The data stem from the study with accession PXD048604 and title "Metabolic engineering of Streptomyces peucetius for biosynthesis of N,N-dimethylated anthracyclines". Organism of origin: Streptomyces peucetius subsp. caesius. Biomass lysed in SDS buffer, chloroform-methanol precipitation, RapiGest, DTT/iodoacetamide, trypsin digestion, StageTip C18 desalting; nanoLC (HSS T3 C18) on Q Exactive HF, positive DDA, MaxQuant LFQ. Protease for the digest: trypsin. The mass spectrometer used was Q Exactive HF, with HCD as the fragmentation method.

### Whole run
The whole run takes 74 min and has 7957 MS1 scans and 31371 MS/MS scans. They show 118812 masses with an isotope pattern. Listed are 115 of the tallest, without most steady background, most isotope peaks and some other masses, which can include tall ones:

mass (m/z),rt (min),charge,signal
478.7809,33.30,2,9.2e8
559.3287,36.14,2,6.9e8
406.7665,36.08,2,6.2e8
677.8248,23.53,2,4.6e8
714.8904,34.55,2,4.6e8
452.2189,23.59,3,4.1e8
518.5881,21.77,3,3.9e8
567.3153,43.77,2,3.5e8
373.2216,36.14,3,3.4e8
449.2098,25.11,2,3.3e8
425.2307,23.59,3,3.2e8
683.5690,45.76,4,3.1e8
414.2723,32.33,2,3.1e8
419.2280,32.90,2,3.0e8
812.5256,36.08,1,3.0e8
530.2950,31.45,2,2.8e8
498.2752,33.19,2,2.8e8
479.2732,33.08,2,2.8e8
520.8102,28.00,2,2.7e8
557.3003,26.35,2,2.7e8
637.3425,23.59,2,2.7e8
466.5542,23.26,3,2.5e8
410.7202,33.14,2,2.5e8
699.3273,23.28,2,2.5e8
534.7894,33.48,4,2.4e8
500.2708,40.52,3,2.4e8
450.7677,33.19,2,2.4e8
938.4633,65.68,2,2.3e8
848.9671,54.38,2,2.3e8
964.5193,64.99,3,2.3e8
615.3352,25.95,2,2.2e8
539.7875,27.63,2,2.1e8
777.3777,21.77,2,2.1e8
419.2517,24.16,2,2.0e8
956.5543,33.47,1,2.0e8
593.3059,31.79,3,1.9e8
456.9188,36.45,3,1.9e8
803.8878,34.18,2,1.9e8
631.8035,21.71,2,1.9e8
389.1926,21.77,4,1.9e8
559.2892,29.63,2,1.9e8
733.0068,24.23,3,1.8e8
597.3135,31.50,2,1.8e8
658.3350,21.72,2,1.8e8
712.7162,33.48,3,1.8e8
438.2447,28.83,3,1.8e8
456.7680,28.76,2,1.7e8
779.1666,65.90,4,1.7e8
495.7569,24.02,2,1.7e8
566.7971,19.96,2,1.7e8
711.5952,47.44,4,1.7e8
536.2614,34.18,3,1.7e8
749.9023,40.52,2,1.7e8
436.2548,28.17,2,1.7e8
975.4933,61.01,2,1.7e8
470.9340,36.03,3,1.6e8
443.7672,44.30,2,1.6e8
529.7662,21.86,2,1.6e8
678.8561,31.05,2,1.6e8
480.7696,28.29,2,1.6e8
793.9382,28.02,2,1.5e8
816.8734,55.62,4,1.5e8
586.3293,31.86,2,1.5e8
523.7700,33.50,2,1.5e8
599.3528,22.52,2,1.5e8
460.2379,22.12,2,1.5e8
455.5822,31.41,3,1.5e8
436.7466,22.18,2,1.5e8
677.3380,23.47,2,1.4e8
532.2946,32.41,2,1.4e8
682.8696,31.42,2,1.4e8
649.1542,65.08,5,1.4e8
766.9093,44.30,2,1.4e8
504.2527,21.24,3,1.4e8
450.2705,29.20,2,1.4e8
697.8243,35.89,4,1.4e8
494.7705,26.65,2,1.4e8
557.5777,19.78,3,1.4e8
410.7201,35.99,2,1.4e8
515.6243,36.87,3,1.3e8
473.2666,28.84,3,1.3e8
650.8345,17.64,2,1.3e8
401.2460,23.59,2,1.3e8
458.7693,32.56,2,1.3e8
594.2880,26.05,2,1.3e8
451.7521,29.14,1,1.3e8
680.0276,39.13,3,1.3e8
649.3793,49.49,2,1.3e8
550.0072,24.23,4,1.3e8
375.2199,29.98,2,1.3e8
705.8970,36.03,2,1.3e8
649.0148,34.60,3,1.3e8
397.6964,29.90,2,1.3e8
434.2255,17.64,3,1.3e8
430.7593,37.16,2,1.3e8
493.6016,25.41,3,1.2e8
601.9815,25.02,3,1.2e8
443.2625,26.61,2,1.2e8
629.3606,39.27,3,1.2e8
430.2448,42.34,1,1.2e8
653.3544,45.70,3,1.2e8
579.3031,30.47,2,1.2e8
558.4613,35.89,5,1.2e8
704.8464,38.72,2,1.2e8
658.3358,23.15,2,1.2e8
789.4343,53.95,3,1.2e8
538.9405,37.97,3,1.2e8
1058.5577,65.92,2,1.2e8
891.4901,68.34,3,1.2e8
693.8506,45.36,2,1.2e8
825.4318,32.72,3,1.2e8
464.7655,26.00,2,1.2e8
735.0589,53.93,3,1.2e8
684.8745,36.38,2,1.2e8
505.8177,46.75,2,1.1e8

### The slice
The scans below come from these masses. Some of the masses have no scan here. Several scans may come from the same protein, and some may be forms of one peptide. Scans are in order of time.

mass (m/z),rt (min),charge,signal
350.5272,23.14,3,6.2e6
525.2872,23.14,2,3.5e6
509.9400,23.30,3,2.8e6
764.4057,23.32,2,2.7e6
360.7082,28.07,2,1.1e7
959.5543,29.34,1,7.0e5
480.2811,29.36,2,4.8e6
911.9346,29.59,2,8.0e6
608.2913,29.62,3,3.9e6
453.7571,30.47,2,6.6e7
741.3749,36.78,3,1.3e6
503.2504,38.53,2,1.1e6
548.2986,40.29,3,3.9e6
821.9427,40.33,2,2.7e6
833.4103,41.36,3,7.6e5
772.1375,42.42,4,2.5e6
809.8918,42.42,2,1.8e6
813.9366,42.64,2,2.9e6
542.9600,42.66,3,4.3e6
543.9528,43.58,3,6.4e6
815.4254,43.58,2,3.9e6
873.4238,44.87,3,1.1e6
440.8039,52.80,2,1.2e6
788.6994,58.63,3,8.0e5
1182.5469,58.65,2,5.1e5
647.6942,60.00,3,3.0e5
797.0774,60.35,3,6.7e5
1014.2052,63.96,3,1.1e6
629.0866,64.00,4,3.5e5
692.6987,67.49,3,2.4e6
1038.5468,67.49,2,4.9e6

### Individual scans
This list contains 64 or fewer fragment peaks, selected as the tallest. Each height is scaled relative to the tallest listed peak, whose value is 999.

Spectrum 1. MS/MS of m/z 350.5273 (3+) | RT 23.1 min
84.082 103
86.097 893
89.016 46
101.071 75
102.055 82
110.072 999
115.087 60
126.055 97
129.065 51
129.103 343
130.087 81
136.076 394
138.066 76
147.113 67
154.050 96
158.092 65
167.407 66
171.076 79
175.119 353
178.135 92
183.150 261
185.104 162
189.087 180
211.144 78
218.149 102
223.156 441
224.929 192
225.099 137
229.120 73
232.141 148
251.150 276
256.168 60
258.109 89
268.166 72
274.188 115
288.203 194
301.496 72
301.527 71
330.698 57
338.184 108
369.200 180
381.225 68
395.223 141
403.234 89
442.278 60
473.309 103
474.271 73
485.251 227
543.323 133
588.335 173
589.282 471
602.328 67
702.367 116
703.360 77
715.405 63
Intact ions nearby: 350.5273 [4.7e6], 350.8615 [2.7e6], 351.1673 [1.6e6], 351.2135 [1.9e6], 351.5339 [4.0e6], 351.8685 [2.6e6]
Top hit: HLPIGYHGR 0.99
Peak identities: 86.097 L/I immonium, 110.072 H immonium, 136.076 Y immonium, 158.092 y1-NH3, 175.119 y1, 183.150 int. LP-CO, 185.104 y3++, 211.144 int. LP, 223.156 a2, 232.141 y2, 251.150 b2, 268.166 int. PIG, 369.200 y3, 589.282 y5, 702.367 y6

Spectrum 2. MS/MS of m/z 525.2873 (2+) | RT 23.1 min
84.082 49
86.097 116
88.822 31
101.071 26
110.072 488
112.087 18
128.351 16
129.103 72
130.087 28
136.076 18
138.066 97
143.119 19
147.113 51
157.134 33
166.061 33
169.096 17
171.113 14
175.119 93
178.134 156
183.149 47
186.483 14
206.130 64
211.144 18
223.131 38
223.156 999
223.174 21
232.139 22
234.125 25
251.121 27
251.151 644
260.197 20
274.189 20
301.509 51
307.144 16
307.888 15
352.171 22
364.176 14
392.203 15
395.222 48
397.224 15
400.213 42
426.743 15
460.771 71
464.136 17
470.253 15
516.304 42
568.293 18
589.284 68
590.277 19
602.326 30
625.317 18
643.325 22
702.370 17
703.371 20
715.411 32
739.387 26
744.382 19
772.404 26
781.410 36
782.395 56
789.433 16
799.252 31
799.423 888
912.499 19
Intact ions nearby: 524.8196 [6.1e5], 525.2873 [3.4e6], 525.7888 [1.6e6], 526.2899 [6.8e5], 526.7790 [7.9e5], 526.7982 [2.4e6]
The same neutral mass as scan 1, at another charge and at about the same time. Shared peaks include that scan's b2, y1, y2, y5 and y6.
Top hit: HLPIGYHGR 0.99
Peak identities: 86.097 L/I immonium, 110.072 H immonium, 112.087 R-NH3 immonium, 136.076 Y immonium, 143.119 int. IG-CO, 171.113 int. IG, 175.119 y1, 183.149 int. LP-CO, 211.144 int. LP, 223.156 a2, 232.139 y2, 251.151 b2, 352.171 y3-NH3, 400.213 y7++, 589.284 y5, 702.370 y6, 782.395 y7-NH3, 799.423 y7, 912.499 y8

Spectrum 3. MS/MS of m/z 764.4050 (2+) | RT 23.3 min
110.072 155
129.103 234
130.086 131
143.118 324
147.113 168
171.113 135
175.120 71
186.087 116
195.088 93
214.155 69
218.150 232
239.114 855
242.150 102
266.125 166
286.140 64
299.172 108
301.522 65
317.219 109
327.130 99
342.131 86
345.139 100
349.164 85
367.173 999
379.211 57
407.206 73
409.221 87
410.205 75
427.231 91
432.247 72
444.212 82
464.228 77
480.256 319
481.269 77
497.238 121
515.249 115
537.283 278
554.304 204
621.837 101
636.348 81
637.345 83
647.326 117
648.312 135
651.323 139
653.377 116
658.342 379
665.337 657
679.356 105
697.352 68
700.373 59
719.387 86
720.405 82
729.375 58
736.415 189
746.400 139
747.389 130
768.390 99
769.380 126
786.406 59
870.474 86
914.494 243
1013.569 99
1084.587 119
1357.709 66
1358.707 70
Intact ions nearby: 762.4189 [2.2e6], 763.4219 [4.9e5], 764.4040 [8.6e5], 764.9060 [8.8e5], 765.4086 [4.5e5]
Top hit: AVDGTAVKQPEDVAK 0.99
Peak identities: 129.103 y1-H2O, 130.086 y1-NH3, 143.118 a2, 147.113 y1, 171.113 b2, 218.150 y2, 286.140 b3, 317.219 y3, 342.131 int. PED, 345.139 int. DGTA, 427.231 b9-NH3++, 432.247 y4, 444.212 b5, 497.238 b6-H2O, 515.249 b6, 621.837 y12++, 647.326 b13-NH3++, 658.342 y6, 679.356 y13++, 768.390 y7-H2O, 769.380 y7-NH3, 786.406 y7, 870.474 b9, 914.494 y8, 1013.569 y9, 1084.587 y10, 1357.709 y13, 1358.707 y13 isotope

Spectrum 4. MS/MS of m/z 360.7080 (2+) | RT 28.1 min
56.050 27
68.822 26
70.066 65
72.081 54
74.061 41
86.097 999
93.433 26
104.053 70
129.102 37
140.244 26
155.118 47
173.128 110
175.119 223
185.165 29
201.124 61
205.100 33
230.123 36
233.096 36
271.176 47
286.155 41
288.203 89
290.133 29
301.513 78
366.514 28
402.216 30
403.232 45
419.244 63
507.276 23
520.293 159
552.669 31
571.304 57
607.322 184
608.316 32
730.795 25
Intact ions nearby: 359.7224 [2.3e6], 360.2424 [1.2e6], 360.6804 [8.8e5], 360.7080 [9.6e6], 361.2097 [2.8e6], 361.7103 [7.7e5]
Top hit: none found

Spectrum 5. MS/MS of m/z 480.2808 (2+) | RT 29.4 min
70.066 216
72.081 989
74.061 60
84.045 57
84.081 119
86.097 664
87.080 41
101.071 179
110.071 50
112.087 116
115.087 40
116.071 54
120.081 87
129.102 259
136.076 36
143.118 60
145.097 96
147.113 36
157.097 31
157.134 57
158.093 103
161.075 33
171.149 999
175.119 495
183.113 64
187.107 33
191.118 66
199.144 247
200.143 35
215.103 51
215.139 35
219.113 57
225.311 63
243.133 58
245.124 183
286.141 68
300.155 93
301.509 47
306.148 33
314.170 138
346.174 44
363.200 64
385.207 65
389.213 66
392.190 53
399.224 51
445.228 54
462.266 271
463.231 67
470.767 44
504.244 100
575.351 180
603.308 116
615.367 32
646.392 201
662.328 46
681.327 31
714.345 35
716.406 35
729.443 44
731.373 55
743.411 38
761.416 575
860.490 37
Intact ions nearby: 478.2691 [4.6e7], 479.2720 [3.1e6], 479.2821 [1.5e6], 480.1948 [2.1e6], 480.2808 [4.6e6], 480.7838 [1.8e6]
Top hit: VVDAIVSTR 0.99
Peak identities: 72.081 V immonium, 74.061 T immonium, 86.097 L/I immonium, 112.087 R-NH3 immonium, 158.093 y1-NH3, 171.149 a2, 175.119 y1, 187.107 int. VS, 199.144 b2, 215.103 int. VD, 286.141 int. VDA, 300.155 int. DAI, 314.170 b3, 346.174 y3-NH3, 363.200 y3, 385.207 b4, 399.224 int. VDAI, 462.266 y4, 575.351 y5, 646.392 y6, 743.411 y7-H2O, 761.416 y7, 860.490 y8

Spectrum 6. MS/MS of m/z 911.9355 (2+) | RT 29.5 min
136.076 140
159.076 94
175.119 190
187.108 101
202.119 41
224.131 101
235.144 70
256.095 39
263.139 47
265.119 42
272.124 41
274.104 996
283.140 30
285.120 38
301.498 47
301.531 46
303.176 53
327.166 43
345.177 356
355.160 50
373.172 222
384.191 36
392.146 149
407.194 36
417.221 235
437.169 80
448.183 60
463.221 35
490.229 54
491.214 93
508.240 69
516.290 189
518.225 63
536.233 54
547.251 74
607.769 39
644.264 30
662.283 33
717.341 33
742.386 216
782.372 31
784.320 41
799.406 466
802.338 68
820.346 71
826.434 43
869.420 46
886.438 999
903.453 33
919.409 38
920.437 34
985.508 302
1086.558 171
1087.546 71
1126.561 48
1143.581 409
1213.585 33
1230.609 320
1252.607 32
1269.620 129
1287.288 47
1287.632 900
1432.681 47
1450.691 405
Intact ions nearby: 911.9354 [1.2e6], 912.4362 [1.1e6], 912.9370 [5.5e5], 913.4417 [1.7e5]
Top hit: TGDVYGSGTVSGPEVNQR 0.99
Peak identities: 136.076 Y immonium, 159.076 b2, 175.119 y1, 187.108 int. VS, 235.144 int. VY-CO, 256.095 b3-H2O, 263.139 int. VY, 272.124 int. GDV, 274.104 b3, 303.176 y2, 345.177 a4, 355.160 b4-H2O, 373.172 b4, 407.194 int. VYGS, 417.221 y3, 508.240 a5, 516.290 y4, 518.225 b5-H2O, 536.233 b5, 662.283 b7-H2O, 717.341 y14-NH3++, 742.386 y6, 799.406 y7, 820.346 b9-H2O, 869.420 y8-NH3, 886.438 y8, 919.409 b10-H2O, 985.508 y9, 1086.558 y10, 1143.581 y11, 1213.585 y12-NH3, 1230.609 y12, 1269.620 y13-H2O, 1287.632 y13, 1432.681 y14-H2O, 1450.691 y14

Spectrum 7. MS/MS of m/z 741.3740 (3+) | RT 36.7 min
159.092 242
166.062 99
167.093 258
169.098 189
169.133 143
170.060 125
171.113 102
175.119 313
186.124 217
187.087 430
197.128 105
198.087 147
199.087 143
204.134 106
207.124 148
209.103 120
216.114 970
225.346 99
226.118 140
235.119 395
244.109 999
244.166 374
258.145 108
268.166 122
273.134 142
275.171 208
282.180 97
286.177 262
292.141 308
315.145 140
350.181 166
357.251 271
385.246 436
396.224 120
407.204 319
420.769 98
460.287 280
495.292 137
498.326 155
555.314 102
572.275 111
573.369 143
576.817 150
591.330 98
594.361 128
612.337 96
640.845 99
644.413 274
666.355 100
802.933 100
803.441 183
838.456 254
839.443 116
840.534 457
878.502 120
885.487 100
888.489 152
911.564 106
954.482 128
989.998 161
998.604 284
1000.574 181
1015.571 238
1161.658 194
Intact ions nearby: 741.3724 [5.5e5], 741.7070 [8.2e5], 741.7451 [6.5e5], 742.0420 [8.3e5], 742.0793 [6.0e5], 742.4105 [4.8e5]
Top hit: GWASNTYSGHYSAPVALK(+57.02)AGK 0.90
Peak identities: 159.092 W immonium, 186.124 y2-H2O, 204.134 y2, 216.114 a2, 244.109 b2, 258.145 y3-NH3, 268.166 int. APV, 275.171 y3, 315.145 b3, 420.769 y8++, 460.287 y4, 573.369 y5, 644.413 y6, 840.534 y8, 911.564 y9, 954.482 y18++, 989.998 y19++, 998.604 y10, 1161.658 y11

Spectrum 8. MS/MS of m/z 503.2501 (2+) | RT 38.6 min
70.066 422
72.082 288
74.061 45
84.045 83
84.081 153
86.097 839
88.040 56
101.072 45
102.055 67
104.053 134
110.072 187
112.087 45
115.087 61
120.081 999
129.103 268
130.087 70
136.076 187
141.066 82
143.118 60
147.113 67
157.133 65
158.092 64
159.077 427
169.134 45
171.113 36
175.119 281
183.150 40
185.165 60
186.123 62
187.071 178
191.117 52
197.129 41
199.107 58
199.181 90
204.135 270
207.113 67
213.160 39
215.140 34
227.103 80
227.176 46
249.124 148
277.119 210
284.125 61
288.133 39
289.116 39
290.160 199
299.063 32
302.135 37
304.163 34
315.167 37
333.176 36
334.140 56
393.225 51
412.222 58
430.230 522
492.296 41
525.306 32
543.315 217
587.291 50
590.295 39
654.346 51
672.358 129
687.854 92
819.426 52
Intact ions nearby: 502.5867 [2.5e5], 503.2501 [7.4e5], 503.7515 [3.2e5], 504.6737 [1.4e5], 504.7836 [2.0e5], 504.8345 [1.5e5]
Top hit: DAFELPEGK 0.99
Peak identities: 70.066 P immonium, 84.045 E-H2O immonium, 84.081 K-NH3 immonium, 86.097 L/I immonium, 88.040 a1, 102.055 E immonium, 120.081 F immonium, 129.103 y1-H2O, 130.087 y1-NH3, 147.113 y1, 159.077 a2, 186.123 y2-H2O, 187.071 b2, 199.107 int. PE-CO, 204.135 y2, 227.103 int. PE, 249.124 int. FE-CO, 277.119 int. FE, 284.125 int. PEG, 315.167 y3-H2O, 333.176 y3, 334.140 b3, 412.222 y4-H2O, 430.230 y4, 525.306 y5-H2O, 543.315 y5, 654.346 y6-H2O, 672.358 y6, 819.426 y7

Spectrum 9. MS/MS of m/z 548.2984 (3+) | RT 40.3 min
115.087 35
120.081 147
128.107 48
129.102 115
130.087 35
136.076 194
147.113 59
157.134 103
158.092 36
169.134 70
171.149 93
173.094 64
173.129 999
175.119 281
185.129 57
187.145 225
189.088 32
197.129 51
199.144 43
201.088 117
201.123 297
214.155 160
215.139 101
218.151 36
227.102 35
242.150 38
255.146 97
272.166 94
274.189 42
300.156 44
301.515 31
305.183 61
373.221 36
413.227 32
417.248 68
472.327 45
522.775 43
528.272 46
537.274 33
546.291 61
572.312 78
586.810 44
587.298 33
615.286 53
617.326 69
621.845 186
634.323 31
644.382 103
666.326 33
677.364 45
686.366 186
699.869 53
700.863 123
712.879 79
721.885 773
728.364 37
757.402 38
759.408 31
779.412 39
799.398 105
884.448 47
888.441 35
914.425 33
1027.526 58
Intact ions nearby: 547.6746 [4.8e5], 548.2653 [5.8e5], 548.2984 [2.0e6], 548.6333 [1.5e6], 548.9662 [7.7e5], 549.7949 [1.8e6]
Top hit: SLAEVVREDGTLTPR 0.99
Peak identities: 157.134 int. LA-CO, 158.092 y1-NH3, 171.149 int. VV-CO, 173.094 int. AE-CO, 173.129 a2, 175.119 y1, 185.129 int. LA, 187.145 int. TL-CO, 197.129 int. TL-H2O, 199.144 int. VV, 201.088 int. AE, 201.123 b2, 215.139 int. TL, 255.146 y2-NH3, 300.156 int. AEV, 373.221 y3, 522.775 y9++, 572.312 y10++, 621.845 y11++, 644.382 y6, 677.364 b13-H2O++, 686.366 b13++, 712.879 y13-H2O++, 721.885 y13++, 759.408 y7, 888.441 y8, 1027.526 y9-NH3

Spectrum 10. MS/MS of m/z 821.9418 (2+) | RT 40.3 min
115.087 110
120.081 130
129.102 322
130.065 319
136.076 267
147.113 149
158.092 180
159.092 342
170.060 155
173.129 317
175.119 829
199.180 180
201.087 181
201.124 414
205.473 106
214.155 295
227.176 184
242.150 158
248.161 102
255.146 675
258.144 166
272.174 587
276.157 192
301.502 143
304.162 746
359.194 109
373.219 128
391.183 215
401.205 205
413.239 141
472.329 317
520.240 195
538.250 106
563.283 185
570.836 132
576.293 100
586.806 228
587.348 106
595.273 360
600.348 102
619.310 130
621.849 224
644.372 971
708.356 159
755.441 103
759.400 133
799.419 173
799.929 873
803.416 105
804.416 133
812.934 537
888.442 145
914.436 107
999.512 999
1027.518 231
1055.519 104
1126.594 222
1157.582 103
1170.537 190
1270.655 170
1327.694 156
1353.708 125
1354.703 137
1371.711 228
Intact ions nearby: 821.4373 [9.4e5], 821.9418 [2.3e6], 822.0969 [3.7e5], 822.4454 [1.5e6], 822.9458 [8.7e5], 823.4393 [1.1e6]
The same neutral mass as scan 9, at another charge and at about the same time. Shared peaks include scan 9's b2, y1, y3, y6, y7, y8 and y11++.
Top hit: SLAEVVREDGTLTPR 0.99
Peak identities: 158.092 y1-NH3, 173.129 a2, 175.119 y1, 201.087 int. AE, 201.124 b2, 255.146 y2-NH3, 272.174 y2, 373.219 y3, 401.205 b4, 413.239 int. LAEV, 587.348 y5, 621.849 y11++, 644.372 y6, 755.441 b7, 759.400 y7, 812.934 precursor-H2O++, 888.442 y8, 999.512 b9, 1027.518 y9-NH3, 1126.594 y10-NH3, 1157.582 b11, 1270.655 b12, 1353.708 b13-H2O, 1354.703 b13-H2O isotope, 1371.711 b13

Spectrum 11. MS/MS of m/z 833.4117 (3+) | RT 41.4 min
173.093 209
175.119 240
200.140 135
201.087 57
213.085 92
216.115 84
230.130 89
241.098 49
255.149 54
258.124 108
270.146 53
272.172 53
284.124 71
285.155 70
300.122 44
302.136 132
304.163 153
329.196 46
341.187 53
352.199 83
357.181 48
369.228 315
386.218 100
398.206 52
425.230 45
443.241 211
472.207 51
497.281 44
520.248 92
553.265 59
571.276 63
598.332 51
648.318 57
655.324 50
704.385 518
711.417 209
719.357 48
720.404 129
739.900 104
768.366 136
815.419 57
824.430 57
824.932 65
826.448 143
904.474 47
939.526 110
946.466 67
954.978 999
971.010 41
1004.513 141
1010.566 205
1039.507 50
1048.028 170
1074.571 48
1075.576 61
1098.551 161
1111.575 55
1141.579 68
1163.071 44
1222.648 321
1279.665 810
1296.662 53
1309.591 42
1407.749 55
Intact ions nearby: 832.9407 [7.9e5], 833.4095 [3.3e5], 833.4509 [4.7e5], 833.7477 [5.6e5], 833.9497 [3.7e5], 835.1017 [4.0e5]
Top hit: no reliable match
Some peaks fit a peptide that may have been co-isolated: WAKGPDALDLTQPPR (2+, m/z 832.94): 175.119 y1, 258.124 b2, 272.172 y2, 386.218 b3, 443.241 b4, 497.281 y4, 598.332 y5, 655.324 b6, 711.417 y6, 939.526 y8, 1010.566 y9, 1222.648 y11, 1279.665 y12, 1296.662 b12

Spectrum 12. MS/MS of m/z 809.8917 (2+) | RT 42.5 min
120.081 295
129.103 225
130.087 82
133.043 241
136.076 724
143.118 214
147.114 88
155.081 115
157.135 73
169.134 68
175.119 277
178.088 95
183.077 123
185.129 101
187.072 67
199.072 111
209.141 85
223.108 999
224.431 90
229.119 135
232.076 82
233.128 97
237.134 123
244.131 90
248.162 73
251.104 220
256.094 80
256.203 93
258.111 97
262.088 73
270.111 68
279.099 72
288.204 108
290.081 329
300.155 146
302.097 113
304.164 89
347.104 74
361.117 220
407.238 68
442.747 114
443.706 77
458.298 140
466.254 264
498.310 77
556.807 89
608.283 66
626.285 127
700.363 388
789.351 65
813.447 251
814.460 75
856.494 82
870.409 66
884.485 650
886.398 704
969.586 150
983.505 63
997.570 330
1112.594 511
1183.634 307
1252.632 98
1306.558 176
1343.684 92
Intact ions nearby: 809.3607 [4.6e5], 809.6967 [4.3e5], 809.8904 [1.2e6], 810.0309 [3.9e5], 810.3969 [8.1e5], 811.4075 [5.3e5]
Top hit: LREVSDLALDAC(+57.02)EAG 0.99
Peak identities: 133.043 C(cam) immonium, 258.111 y3-H2O, 300.155 int. DLA, 347.104 int. DAC(+57.02), 361.117 int. AC(+57.02)E, 442.747 b8++, 498.310 b4, 556.807 b10++, 700.363 b6, 813.447 b7, 856.494 a8, 884.485 b8, 997.570 b9, 1112.594 b10, 1183.634 b11
Another precursor seems to contribute: SYYDQGAVHVSFADPYC(+57.02)PHGR (3+, m/z 809.36): 175.119 y1, 251.104 b2, 466.254 y4, 626.285 y5, 789.351 y6, 886.398 y7, 1306.558 y11

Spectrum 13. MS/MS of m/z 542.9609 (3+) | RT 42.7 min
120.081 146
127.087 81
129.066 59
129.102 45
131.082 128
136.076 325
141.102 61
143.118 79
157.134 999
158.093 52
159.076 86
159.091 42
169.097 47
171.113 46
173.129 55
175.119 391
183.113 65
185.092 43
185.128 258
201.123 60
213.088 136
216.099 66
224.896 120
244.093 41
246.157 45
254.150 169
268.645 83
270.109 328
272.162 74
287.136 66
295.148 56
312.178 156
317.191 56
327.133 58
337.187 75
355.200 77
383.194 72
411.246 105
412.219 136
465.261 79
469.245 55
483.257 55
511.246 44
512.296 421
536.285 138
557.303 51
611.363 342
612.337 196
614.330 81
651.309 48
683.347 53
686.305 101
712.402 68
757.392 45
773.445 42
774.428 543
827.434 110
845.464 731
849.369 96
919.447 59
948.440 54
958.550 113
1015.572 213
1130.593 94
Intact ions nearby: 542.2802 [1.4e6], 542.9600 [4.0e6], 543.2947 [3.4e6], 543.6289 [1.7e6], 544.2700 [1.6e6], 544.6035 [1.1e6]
Top hit: ALSAGPDGLAYVTVHR 0.99
Peak identities: 129.066 int. AG, 131.082 int. SA-CO, 136.076 Y immonium, 143.118 int. GL-CO, 157.134 a2, 158.093 y1-NH3, 159.076 int. SA, 171.113 int. GL, 173.129 int. LS-CO, 175.119 y1, 183.113 int. LS-H2O, 185.092 int. PD-CO, 185.128 b2, 201.123 int. LS, 213.088 int. PD, 216.099 int. SAG, 254.150 b3-H2O, 270.109 int. GPD, 272.162 b3, 295.148 y2-NH3, 312.178 y2, 327.133 int. GPDG, 383.194 int. PDGL, 411.246 y3, 512.296 y4, 611.363 y5, 614.330 y11++, 651.309 b8-H2O, 774.428 y6, 845.464 y7, 958.550 y8, 1015.572 y9, 1130.593 y10

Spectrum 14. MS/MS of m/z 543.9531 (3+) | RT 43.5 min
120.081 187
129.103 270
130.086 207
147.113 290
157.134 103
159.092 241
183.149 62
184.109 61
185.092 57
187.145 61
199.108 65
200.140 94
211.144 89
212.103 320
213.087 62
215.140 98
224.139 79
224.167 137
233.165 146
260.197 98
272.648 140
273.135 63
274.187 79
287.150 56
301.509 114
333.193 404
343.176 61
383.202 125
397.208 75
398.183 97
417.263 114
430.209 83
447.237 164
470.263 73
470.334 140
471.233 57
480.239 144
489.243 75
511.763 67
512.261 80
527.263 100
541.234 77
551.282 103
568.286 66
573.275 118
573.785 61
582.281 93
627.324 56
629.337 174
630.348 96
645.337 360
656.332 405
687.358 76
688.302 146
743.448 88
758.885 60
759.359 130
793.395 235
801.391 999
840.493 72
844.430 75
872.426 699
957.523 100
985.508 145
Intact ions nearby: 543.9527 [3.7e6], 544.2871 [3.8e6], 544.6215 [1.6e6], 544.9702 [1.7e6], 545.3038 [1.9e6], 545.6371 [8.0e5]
Top hit: IFRPDGDALTPNWK 0.99
Peak identities: 120.081 F immonium, 129.103 y1-H2O, 130.086 y1-NH3, 147.113 y1, 159.092 W immonium, 184.109 int. PN-CO, 185.092 int. PD-CO, 187.145 int. LT-CO, 199.108 int. TP, 212.103 int. PN, 213.087 int. PD, 215.140 int. LT, 233.165 a2, 272.648 y4++, 333.193 y2, 398.183 int. PNW, 417.263 b3, 430.209 y3-NH3, 447.237 y3, 527.263 y4-NH3, 627.324 y5-H2O, 629.337 b5, 645.337 y5, 758.885 y13++, 801.391 b7, 844.430 a8, 872.426 b8, 957.523 a9, 985.508 b9

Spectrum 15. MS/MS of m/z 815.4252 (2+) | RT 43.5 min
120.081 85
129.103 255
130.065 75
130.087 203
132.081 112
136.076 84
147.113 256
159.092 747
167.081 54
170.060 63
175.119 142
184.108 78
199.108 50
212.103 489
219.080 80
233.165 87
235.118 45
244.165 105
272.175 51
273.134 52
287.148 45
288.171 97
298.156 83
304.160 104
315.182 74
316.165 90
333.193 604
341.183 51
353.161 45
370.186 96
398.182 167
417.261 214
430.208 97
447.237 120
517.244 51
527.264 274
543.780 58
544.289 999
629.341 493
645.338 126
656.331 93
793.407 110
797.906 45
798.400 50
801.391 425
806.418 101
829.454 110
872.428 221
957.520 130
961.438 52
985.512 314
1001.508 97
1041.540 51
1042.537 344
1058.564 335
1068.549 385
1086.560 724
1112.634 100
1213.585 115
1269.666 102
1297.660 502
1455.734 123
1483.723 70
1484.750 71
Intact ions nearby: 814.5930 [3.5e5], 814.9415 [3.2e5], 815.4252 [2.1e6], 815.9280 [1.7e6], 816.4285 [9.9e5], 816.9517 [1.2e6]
The same neutral mass as scan 14, at another charge and at about the same time. Shared peaks include that scan's b5, b7, b8, b9, y1, y2, y3 and y5.
Top hit: IFRPDGDALTPNWK 0.99
Peak identities: 120.081 F immonium, 129.103 y1-H2O, 130.087 y1-NH3, 147.113 y1, 159.092 W immonium, 184.108 int. PN-CO, 199.108 int. TP, 212.103 int. PN, 233.165 a2, 315.182 y2-H2O, 316.165 y2-NH3, 333.193 y2, 398.182 int. PNW, 417.261 b3, 430.208 y3-NH3, 447.237 y3, 527.264 y4-NH3, 543.780 b10++, 544.289 y4, 629.341 b5, 645.338 y5, 801.391 b7, 806.418 precursor-H2O++, 829.454 y7, 872.428 b8, 957.520 a9, 985.512 b9, 1001.508 y9, 1058.564 a10, 1068.549 b10-H2O, 1086.560 b10, 1213.585 y11, 1269.666 a12, 1297.660 b12, 1455.734 a13, 1483.723 b13

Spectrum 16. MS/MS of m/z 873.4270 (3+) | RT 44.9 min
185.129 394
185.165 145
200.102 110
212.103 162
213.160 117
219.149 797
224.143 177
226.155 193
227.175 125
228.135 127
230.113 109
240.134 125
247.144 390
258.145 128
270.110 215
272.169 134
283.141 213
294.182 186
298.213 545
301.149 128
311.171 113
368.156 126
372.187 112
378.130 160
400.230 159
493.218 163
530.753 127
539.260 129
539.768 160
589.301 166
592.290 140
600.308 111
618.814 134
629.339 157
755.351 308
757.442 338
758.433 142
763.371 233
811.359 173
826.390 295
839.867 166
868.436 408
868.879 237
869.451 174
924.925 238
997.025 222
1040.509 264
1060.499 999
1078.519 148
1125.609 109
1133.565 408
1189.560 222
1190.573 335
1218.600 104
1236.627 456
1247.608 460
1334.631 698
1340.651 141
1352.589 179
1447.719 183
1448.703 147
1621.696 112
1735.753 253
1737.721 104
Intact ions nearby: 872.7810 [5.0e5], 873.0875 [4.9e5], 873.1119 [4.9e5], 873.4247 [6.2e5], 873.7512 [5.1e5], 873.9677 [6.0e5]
Top hit: ATQAGGAVLLGGPGDYEPHAYVC(+57.02)SAR at M+1 0.99
Peak identities: 212.103 int. GGP, 228.135 int. GAV, 270.110 int. PGD, 283.141 b3-H2O, 301.149 b3, 372.187 b4, 493.218 y4, 530.753 y9++, 539.260 b7-H2O, 592.290 y5, 755.351 y6, 811.359 y14++, 826.390 y7, 839.867 y15++, 924.925 y17++, 1060.499 y9, 1189.560 y10, 1190.573 y10 isotope, 1352.589 y11, 1621.696 y14, 1735.753 y16

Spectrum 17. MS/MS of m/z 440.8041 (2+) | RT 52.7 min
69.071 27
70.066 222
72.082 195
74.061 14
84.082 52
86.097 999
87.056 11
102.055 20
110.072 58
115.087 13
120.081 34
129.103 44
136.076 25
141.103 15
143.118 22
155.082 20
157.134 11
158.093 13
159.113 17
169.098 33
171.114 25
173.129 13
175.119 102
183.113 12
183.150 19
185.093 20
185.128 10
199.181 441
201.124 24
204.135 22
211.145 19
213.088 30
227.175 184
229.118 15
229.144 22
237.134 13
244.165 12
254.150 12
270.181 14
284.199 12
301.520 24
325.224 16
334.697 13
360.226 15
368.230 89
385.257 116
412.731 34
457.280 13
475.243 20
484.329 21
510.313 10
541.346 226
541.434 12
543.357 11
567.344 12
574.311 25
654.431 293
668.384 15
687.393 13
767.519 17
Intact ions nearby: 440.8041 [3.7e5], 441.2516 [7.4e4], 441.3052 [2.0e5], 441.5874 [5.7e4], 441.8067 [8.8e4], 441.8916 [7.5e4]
Top hit: LLLGVPLR 0.99
Peak identities: 70.066 P immonium, 72.082 V immonium, 86.097 L/I immonium, 143.118 int. LG-CO, 158.093 y1-NH3, 171.114 int. LG, 175.119 y1, 183.150 int. PL-CO, 199.181 a2, 211.145 int. PL, 227.175 b2, 254.150 int. GVP, 270.181 int. LGV, 284.199 int. LLG, 368.230 y3-NH3, 385.257 y3, 484.329 y4, 541.346 y5, 654.431 y6, 767.519 y7

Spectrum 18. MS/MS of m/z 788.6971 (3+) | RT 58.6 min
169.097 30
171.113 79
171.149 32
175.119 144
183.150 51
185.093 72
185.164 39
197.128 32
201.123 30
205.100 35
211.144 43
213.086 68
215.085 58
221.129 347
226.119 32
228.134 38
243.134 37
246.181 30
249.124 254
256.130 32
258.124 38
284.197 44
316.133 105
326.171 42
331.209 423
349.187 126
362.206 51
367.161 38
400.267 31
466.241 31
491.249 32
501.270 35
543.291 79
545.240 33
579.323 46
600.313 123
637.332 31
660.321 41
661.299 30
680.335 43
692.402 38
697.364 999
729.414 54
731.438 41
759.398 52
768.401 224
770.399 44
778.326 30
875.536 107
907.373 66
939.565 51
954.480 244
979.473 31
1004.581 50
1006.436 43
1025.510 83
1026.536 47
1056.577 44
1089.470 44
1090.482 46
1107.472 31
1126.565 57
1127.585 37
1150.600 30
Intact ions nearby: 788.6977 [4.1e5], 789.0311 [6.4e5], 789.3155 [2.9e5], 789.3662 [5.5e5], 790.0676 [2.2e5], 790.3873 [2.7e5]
Top hit: TFLEDGDEVTMTAWAPGPDGVR 0.90
Peak identities: 169.097 int. AP, 175.119 y1, 185.093 int. PD-CO, 201.123 int. VT, 213.086 int. PD, 221.129 a2, 226.119 int. APG, 243.134 int. LE, 249.124 b2, 258.124 int. AW, 331.209 y3, 349.187 y7++, 362.206 b3, 367.161 int. PGPD, 491.249 b4, 543.291 y5, 600.313 y6, 680.335 y7-NH3, 697.364 y7, 768.401 y8, 778.326 b7, 907.373 b8, 954.480 y9, 1006.436 b9, 1025.510 y10, 1089.470 b10-H2O, 1090.482 b10-H2O isotope, 1107.472 b10, 1126.565 y11

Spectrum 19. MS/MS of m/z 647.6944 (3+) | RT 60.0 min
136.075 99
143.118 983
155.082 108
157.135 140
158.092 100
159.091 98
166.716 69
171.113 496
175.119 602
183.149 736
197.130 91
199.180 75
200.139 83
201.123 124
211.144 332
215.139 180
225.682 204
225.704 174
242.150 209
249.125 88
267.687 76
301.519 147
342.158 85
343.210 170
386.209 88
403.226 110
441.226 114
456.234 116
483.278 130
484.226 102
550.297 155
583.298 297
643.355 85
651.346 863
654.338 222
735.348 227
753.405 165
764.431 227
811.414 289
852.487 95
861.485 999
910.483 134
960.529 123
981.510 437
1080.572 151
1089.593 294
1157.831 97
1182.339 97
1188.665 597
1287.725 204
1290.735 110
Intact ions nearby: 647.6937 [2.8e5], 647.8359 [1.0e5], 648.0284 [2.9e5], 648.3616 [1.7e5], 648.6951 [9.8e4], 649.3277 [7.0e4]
Top hit: AVAAGFHVVEVPITFVER 0.99
Peak identities: 143.118 a2, 158.092 y1-NH3, 171.113 b2, 175.119 y1, 183.149 int. PI-CO, 197.130 int. VP, 211.144 int. PI, 215.139 int. IT, 242.150 b3, 249.125 int. TF, 342.158 int. GFH, 386.209 y3-NH3, 403.226 y3, 441.226 int. GFHV, 550.297 y4, 651.346 y5, 654.338 b7, 753.405 b8, 764.431 y6, 852.487 b9, 861.485 y7, 981.510 b10, 1080.572 b11, 1089.593 y9, 1188.665 y10, 1287.725 y11, 1290.735 b13

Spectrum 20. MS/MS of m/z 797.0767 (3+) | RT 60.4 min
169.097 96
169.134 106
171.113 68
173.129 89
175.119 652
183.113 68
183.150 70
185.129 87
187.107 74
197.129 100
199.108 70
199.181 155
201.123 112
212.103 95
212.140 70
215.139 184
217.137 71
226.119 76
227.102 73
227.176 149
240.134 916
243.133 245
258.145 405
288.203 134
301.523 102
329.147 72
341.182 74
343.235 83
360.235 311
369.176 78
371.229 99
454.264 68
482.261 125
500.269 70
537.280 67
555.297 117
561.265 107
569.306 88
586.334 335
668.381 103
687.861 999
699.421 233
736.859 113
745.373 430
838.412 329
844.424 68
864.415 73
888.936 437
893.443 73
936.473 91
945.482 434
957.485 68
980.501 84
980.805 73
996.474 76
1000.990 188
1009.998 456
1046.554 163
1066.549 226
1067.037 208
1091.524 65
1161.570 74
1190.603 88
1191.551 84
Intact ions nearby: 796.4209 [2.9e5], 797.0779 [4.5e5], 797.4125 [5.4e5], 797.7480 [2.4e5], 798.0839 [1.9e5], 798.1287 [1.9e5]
Top hit: GSLLELTWN(+0.98)GRDAFELPEGKR 0.99
Peak identities: 173.129 int. SL-CO, 175.119 y1, 183.113 int. SL-H2O, 197.129 int. LT-H2O, 199.108 int. PE-CO, 199.181 int. LL-CO, 201.123 int. SL, 215.139 int. LT, 227.102 int. PE, 227.176 int. LL, 240.134 b3-H2O, 243.133 int. LE, 258.145 b3, 343.235 a4, 360.235 y3, 371.229 b4, 482.261 b5-H2O, 500.269 b5, 569.306 y5-NH3, 586.334 y5, 687.861 y12++, 699.421 y6, 736.859 y13-NH3++, 745.373 y13++, 838.412 y14++, 888.936 y15++, 893.443 b16-H2O++, 936.473 y16-H2O++, 945.482 y16++, 1000.990 y17-H2O++, 1009.998 y17++, 1046.554 y9, 1066.549 y18++, 1161.570 y10

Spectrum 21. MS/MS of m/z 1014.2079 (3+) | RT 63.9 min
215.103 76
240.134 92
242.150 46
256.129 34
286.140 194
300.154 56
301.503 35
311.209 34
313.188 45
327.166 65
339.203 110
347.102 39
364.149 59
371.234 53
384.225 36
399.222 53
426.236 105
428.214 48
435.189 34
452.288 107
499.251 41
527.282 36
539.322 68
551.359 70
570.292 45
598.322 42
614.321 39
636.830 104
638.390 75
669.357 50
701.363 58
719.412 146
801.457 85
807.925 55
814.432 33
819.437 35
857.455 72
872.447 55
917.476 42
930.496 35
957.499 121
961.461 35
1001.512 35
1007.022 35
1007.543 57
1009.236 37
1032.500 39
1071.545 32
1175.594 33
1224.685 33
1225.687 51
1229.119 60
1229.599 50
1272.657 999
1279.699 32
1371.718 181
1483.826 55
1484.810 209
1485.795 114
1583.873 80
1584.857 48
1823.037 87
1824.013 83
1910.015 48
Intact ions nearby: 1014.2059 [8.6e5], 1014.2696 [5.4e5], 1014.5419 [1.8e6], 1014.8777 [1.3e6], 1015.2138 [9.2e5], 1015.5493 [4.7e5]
Top hit: not identified

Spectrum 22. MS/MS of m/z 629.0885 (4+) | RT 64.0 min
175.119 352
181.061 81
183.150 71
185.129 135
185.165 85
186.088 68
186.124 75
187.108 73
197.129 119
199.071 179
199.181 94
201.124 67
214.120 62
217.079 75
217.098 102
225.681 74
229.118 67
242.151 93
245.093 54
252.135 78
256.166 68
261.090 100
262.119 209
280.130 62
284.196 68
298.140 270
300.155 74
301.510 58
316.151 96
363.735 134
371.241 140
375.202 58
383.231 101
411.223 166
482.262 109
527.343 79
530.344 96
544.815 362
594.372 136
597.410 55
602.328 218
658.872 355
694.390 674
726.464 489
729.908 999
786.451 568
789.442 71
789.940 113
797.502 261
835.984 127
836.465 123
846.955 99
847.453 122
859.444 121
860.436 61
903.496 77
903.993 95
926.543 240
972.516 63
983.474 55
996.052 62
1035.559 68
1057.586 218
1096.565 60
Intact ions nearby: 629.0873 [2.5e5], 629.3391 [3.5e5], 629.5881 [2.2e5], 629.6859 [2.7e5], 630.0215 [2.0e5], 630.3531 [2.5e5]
Top hit: FNLFPHMTALANVMEAPVQVKR 0.90
Peak identities: 175.119 y1, 245.093 b2-NH3, 256.166 int. ALA, 262.119 b2, 280.130 int. EAP-H2O, 298.140 int. EAP, 363.735 y6++, 375.202 b3, 530.344 y4, 726.464 y6, 797.502 y7, 926.543 y8, 1057.586 y9

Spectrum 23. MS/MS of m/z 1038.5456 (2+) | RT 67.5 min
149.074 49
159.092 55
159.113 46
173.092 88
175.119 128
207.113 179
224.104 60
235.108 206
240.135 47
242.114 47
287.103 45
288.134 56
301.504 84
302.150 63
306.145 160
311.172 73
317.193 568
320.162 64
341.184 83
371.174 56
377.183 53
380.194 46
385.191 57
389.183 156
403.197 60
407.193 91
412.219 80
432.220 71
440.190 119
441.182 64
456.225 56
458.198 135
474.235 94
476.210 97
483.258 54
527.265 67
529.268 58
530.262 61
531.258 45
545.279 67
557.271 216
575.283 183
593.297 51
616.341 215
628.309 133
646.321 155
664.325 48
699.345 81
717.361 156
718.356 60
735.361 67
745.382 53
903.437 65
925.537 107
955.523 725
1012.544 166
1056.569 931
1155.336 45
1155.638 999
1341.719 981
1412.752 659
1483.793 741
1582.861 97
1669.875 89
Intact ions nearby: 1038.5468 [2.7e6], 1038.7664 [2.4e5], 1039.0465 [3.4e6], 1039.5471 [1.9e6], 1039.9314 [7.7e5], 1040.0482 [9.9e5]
Top hit: SFATSVAAWVTPLEALDAAR 0.99
Peak identities: 159.092 W immonium, 173.092 int. AT, 175.119 y1, 207.113 a2, 235.108 b2, 288.134 b3-H2O, 302.150 int. FAT-H2O, 306.145 b3, 317.193 y3, 320.162 int. FAT, 389.183 b4-H2O, 407.193 b4, 432.220 y4, 476.210 b5-H2O, 575.283 b6-H2O, 593.297 b6, 616.341 y6, 646.321 b7-H2O, 664.325 b7, 717.361 b8-H2O, 735.361 b8, 745.382 y7, 903.437 b9-H2O, 955.523 y9, 1056.569 y10, 1155.638 y11, 1341.719 y12, 1412.752 y13, 1483.793 y14, 1582.861 y15

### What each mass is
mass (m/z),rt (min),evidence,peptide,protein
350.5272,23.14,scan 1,HLPIGYHGR,fahA
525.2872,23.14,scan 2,HLPIGYHGR,fahA
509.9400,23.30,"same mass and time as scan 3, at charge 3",AVDGTAVKQPEDVAK,-
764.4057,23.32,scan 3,AVDGTAVKQPEDVAK,-
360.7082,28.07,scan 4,unlabelled,-
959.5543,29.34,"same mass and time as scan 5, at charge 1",VVDAIVSTR,-
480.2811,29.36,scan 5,VVDAIVSTR,-
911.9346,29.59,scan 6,TGDVYGSGTVSGPEVNQR,fahA
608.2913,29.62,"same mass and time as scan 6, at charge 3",TGDVYGSGTVSGPEVNQR,fahA
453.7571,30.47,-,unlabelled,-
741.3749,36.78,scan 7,GWASNTYSGHYSAPVALK(+57.02)AGK,-
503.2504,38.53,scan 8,DAFELPEGK,fahA
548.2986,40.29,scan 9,SLAEVVREDGTLTPR,-
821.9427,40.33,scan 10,SLAEVVREDGTLTPR,-
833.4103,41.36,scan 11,unlabelled,-
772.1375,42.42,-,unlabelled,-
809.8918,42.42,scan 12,LREVSDLALDAC(+57.02)EAG,-
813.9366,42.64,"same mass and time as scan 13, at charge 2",ALSAGPDGLAYVTVHR,-
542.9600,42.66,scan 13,ALSAGPDGLAYVTVHR,-
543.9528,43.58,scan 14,IFRPDGDALTPNWK,fahA
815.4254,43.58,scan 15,IFRPDGDALTPNWK,fahA
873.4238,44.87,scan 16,ATQAGGAVLLGGPGDYEPHAYVC(+57.02)SAR at M+1,-
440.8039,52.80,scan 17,LLLGVPLR,Polyprenol monophosphomannose synthase (A0ABY6I2N9)
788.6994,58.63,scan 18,TFLEDGDEVTMTAWAPGPDGVR,fahA
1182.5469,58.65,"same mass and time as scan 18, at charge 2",TFLEDGDEVTMTAWAPGPDGVR,fahA
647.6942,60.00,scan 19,AVAAGFHVVEVPITFVER,Polyprenol monophosphomannose synthase (A0ABY6I2N9)
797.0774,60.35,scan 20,GSLLELTWN(+0.98)GRDAFELPEGKR,fahA
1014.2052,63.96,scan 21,unlabelled,-
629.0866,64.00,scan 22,FNLFPHMTALANVMEAPVQVKR,-
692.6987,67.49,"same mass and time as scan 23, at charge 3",SFATSVAAWVTPLEALDAAR,fahA
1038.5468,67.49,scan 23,SFATSVAAWVTPLEALDAAR,fahA

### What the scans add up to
- Scans 1, 2, 6, 8, 14, 15, 18, 20 and 23: 7 peptides of fumarylacetoacetase (fahA, A0ABY6I9W1). These scans cover residues 135-157, 249-268 and 334-394 of its 408 residues.
- Scans 17 and 19: 2 peptides of Polyprenol monophosphomannose synthase (OGH68_05825, A0ABY6I2N9). These scans cover residues 165-172 and 209-226 of its 271 residues.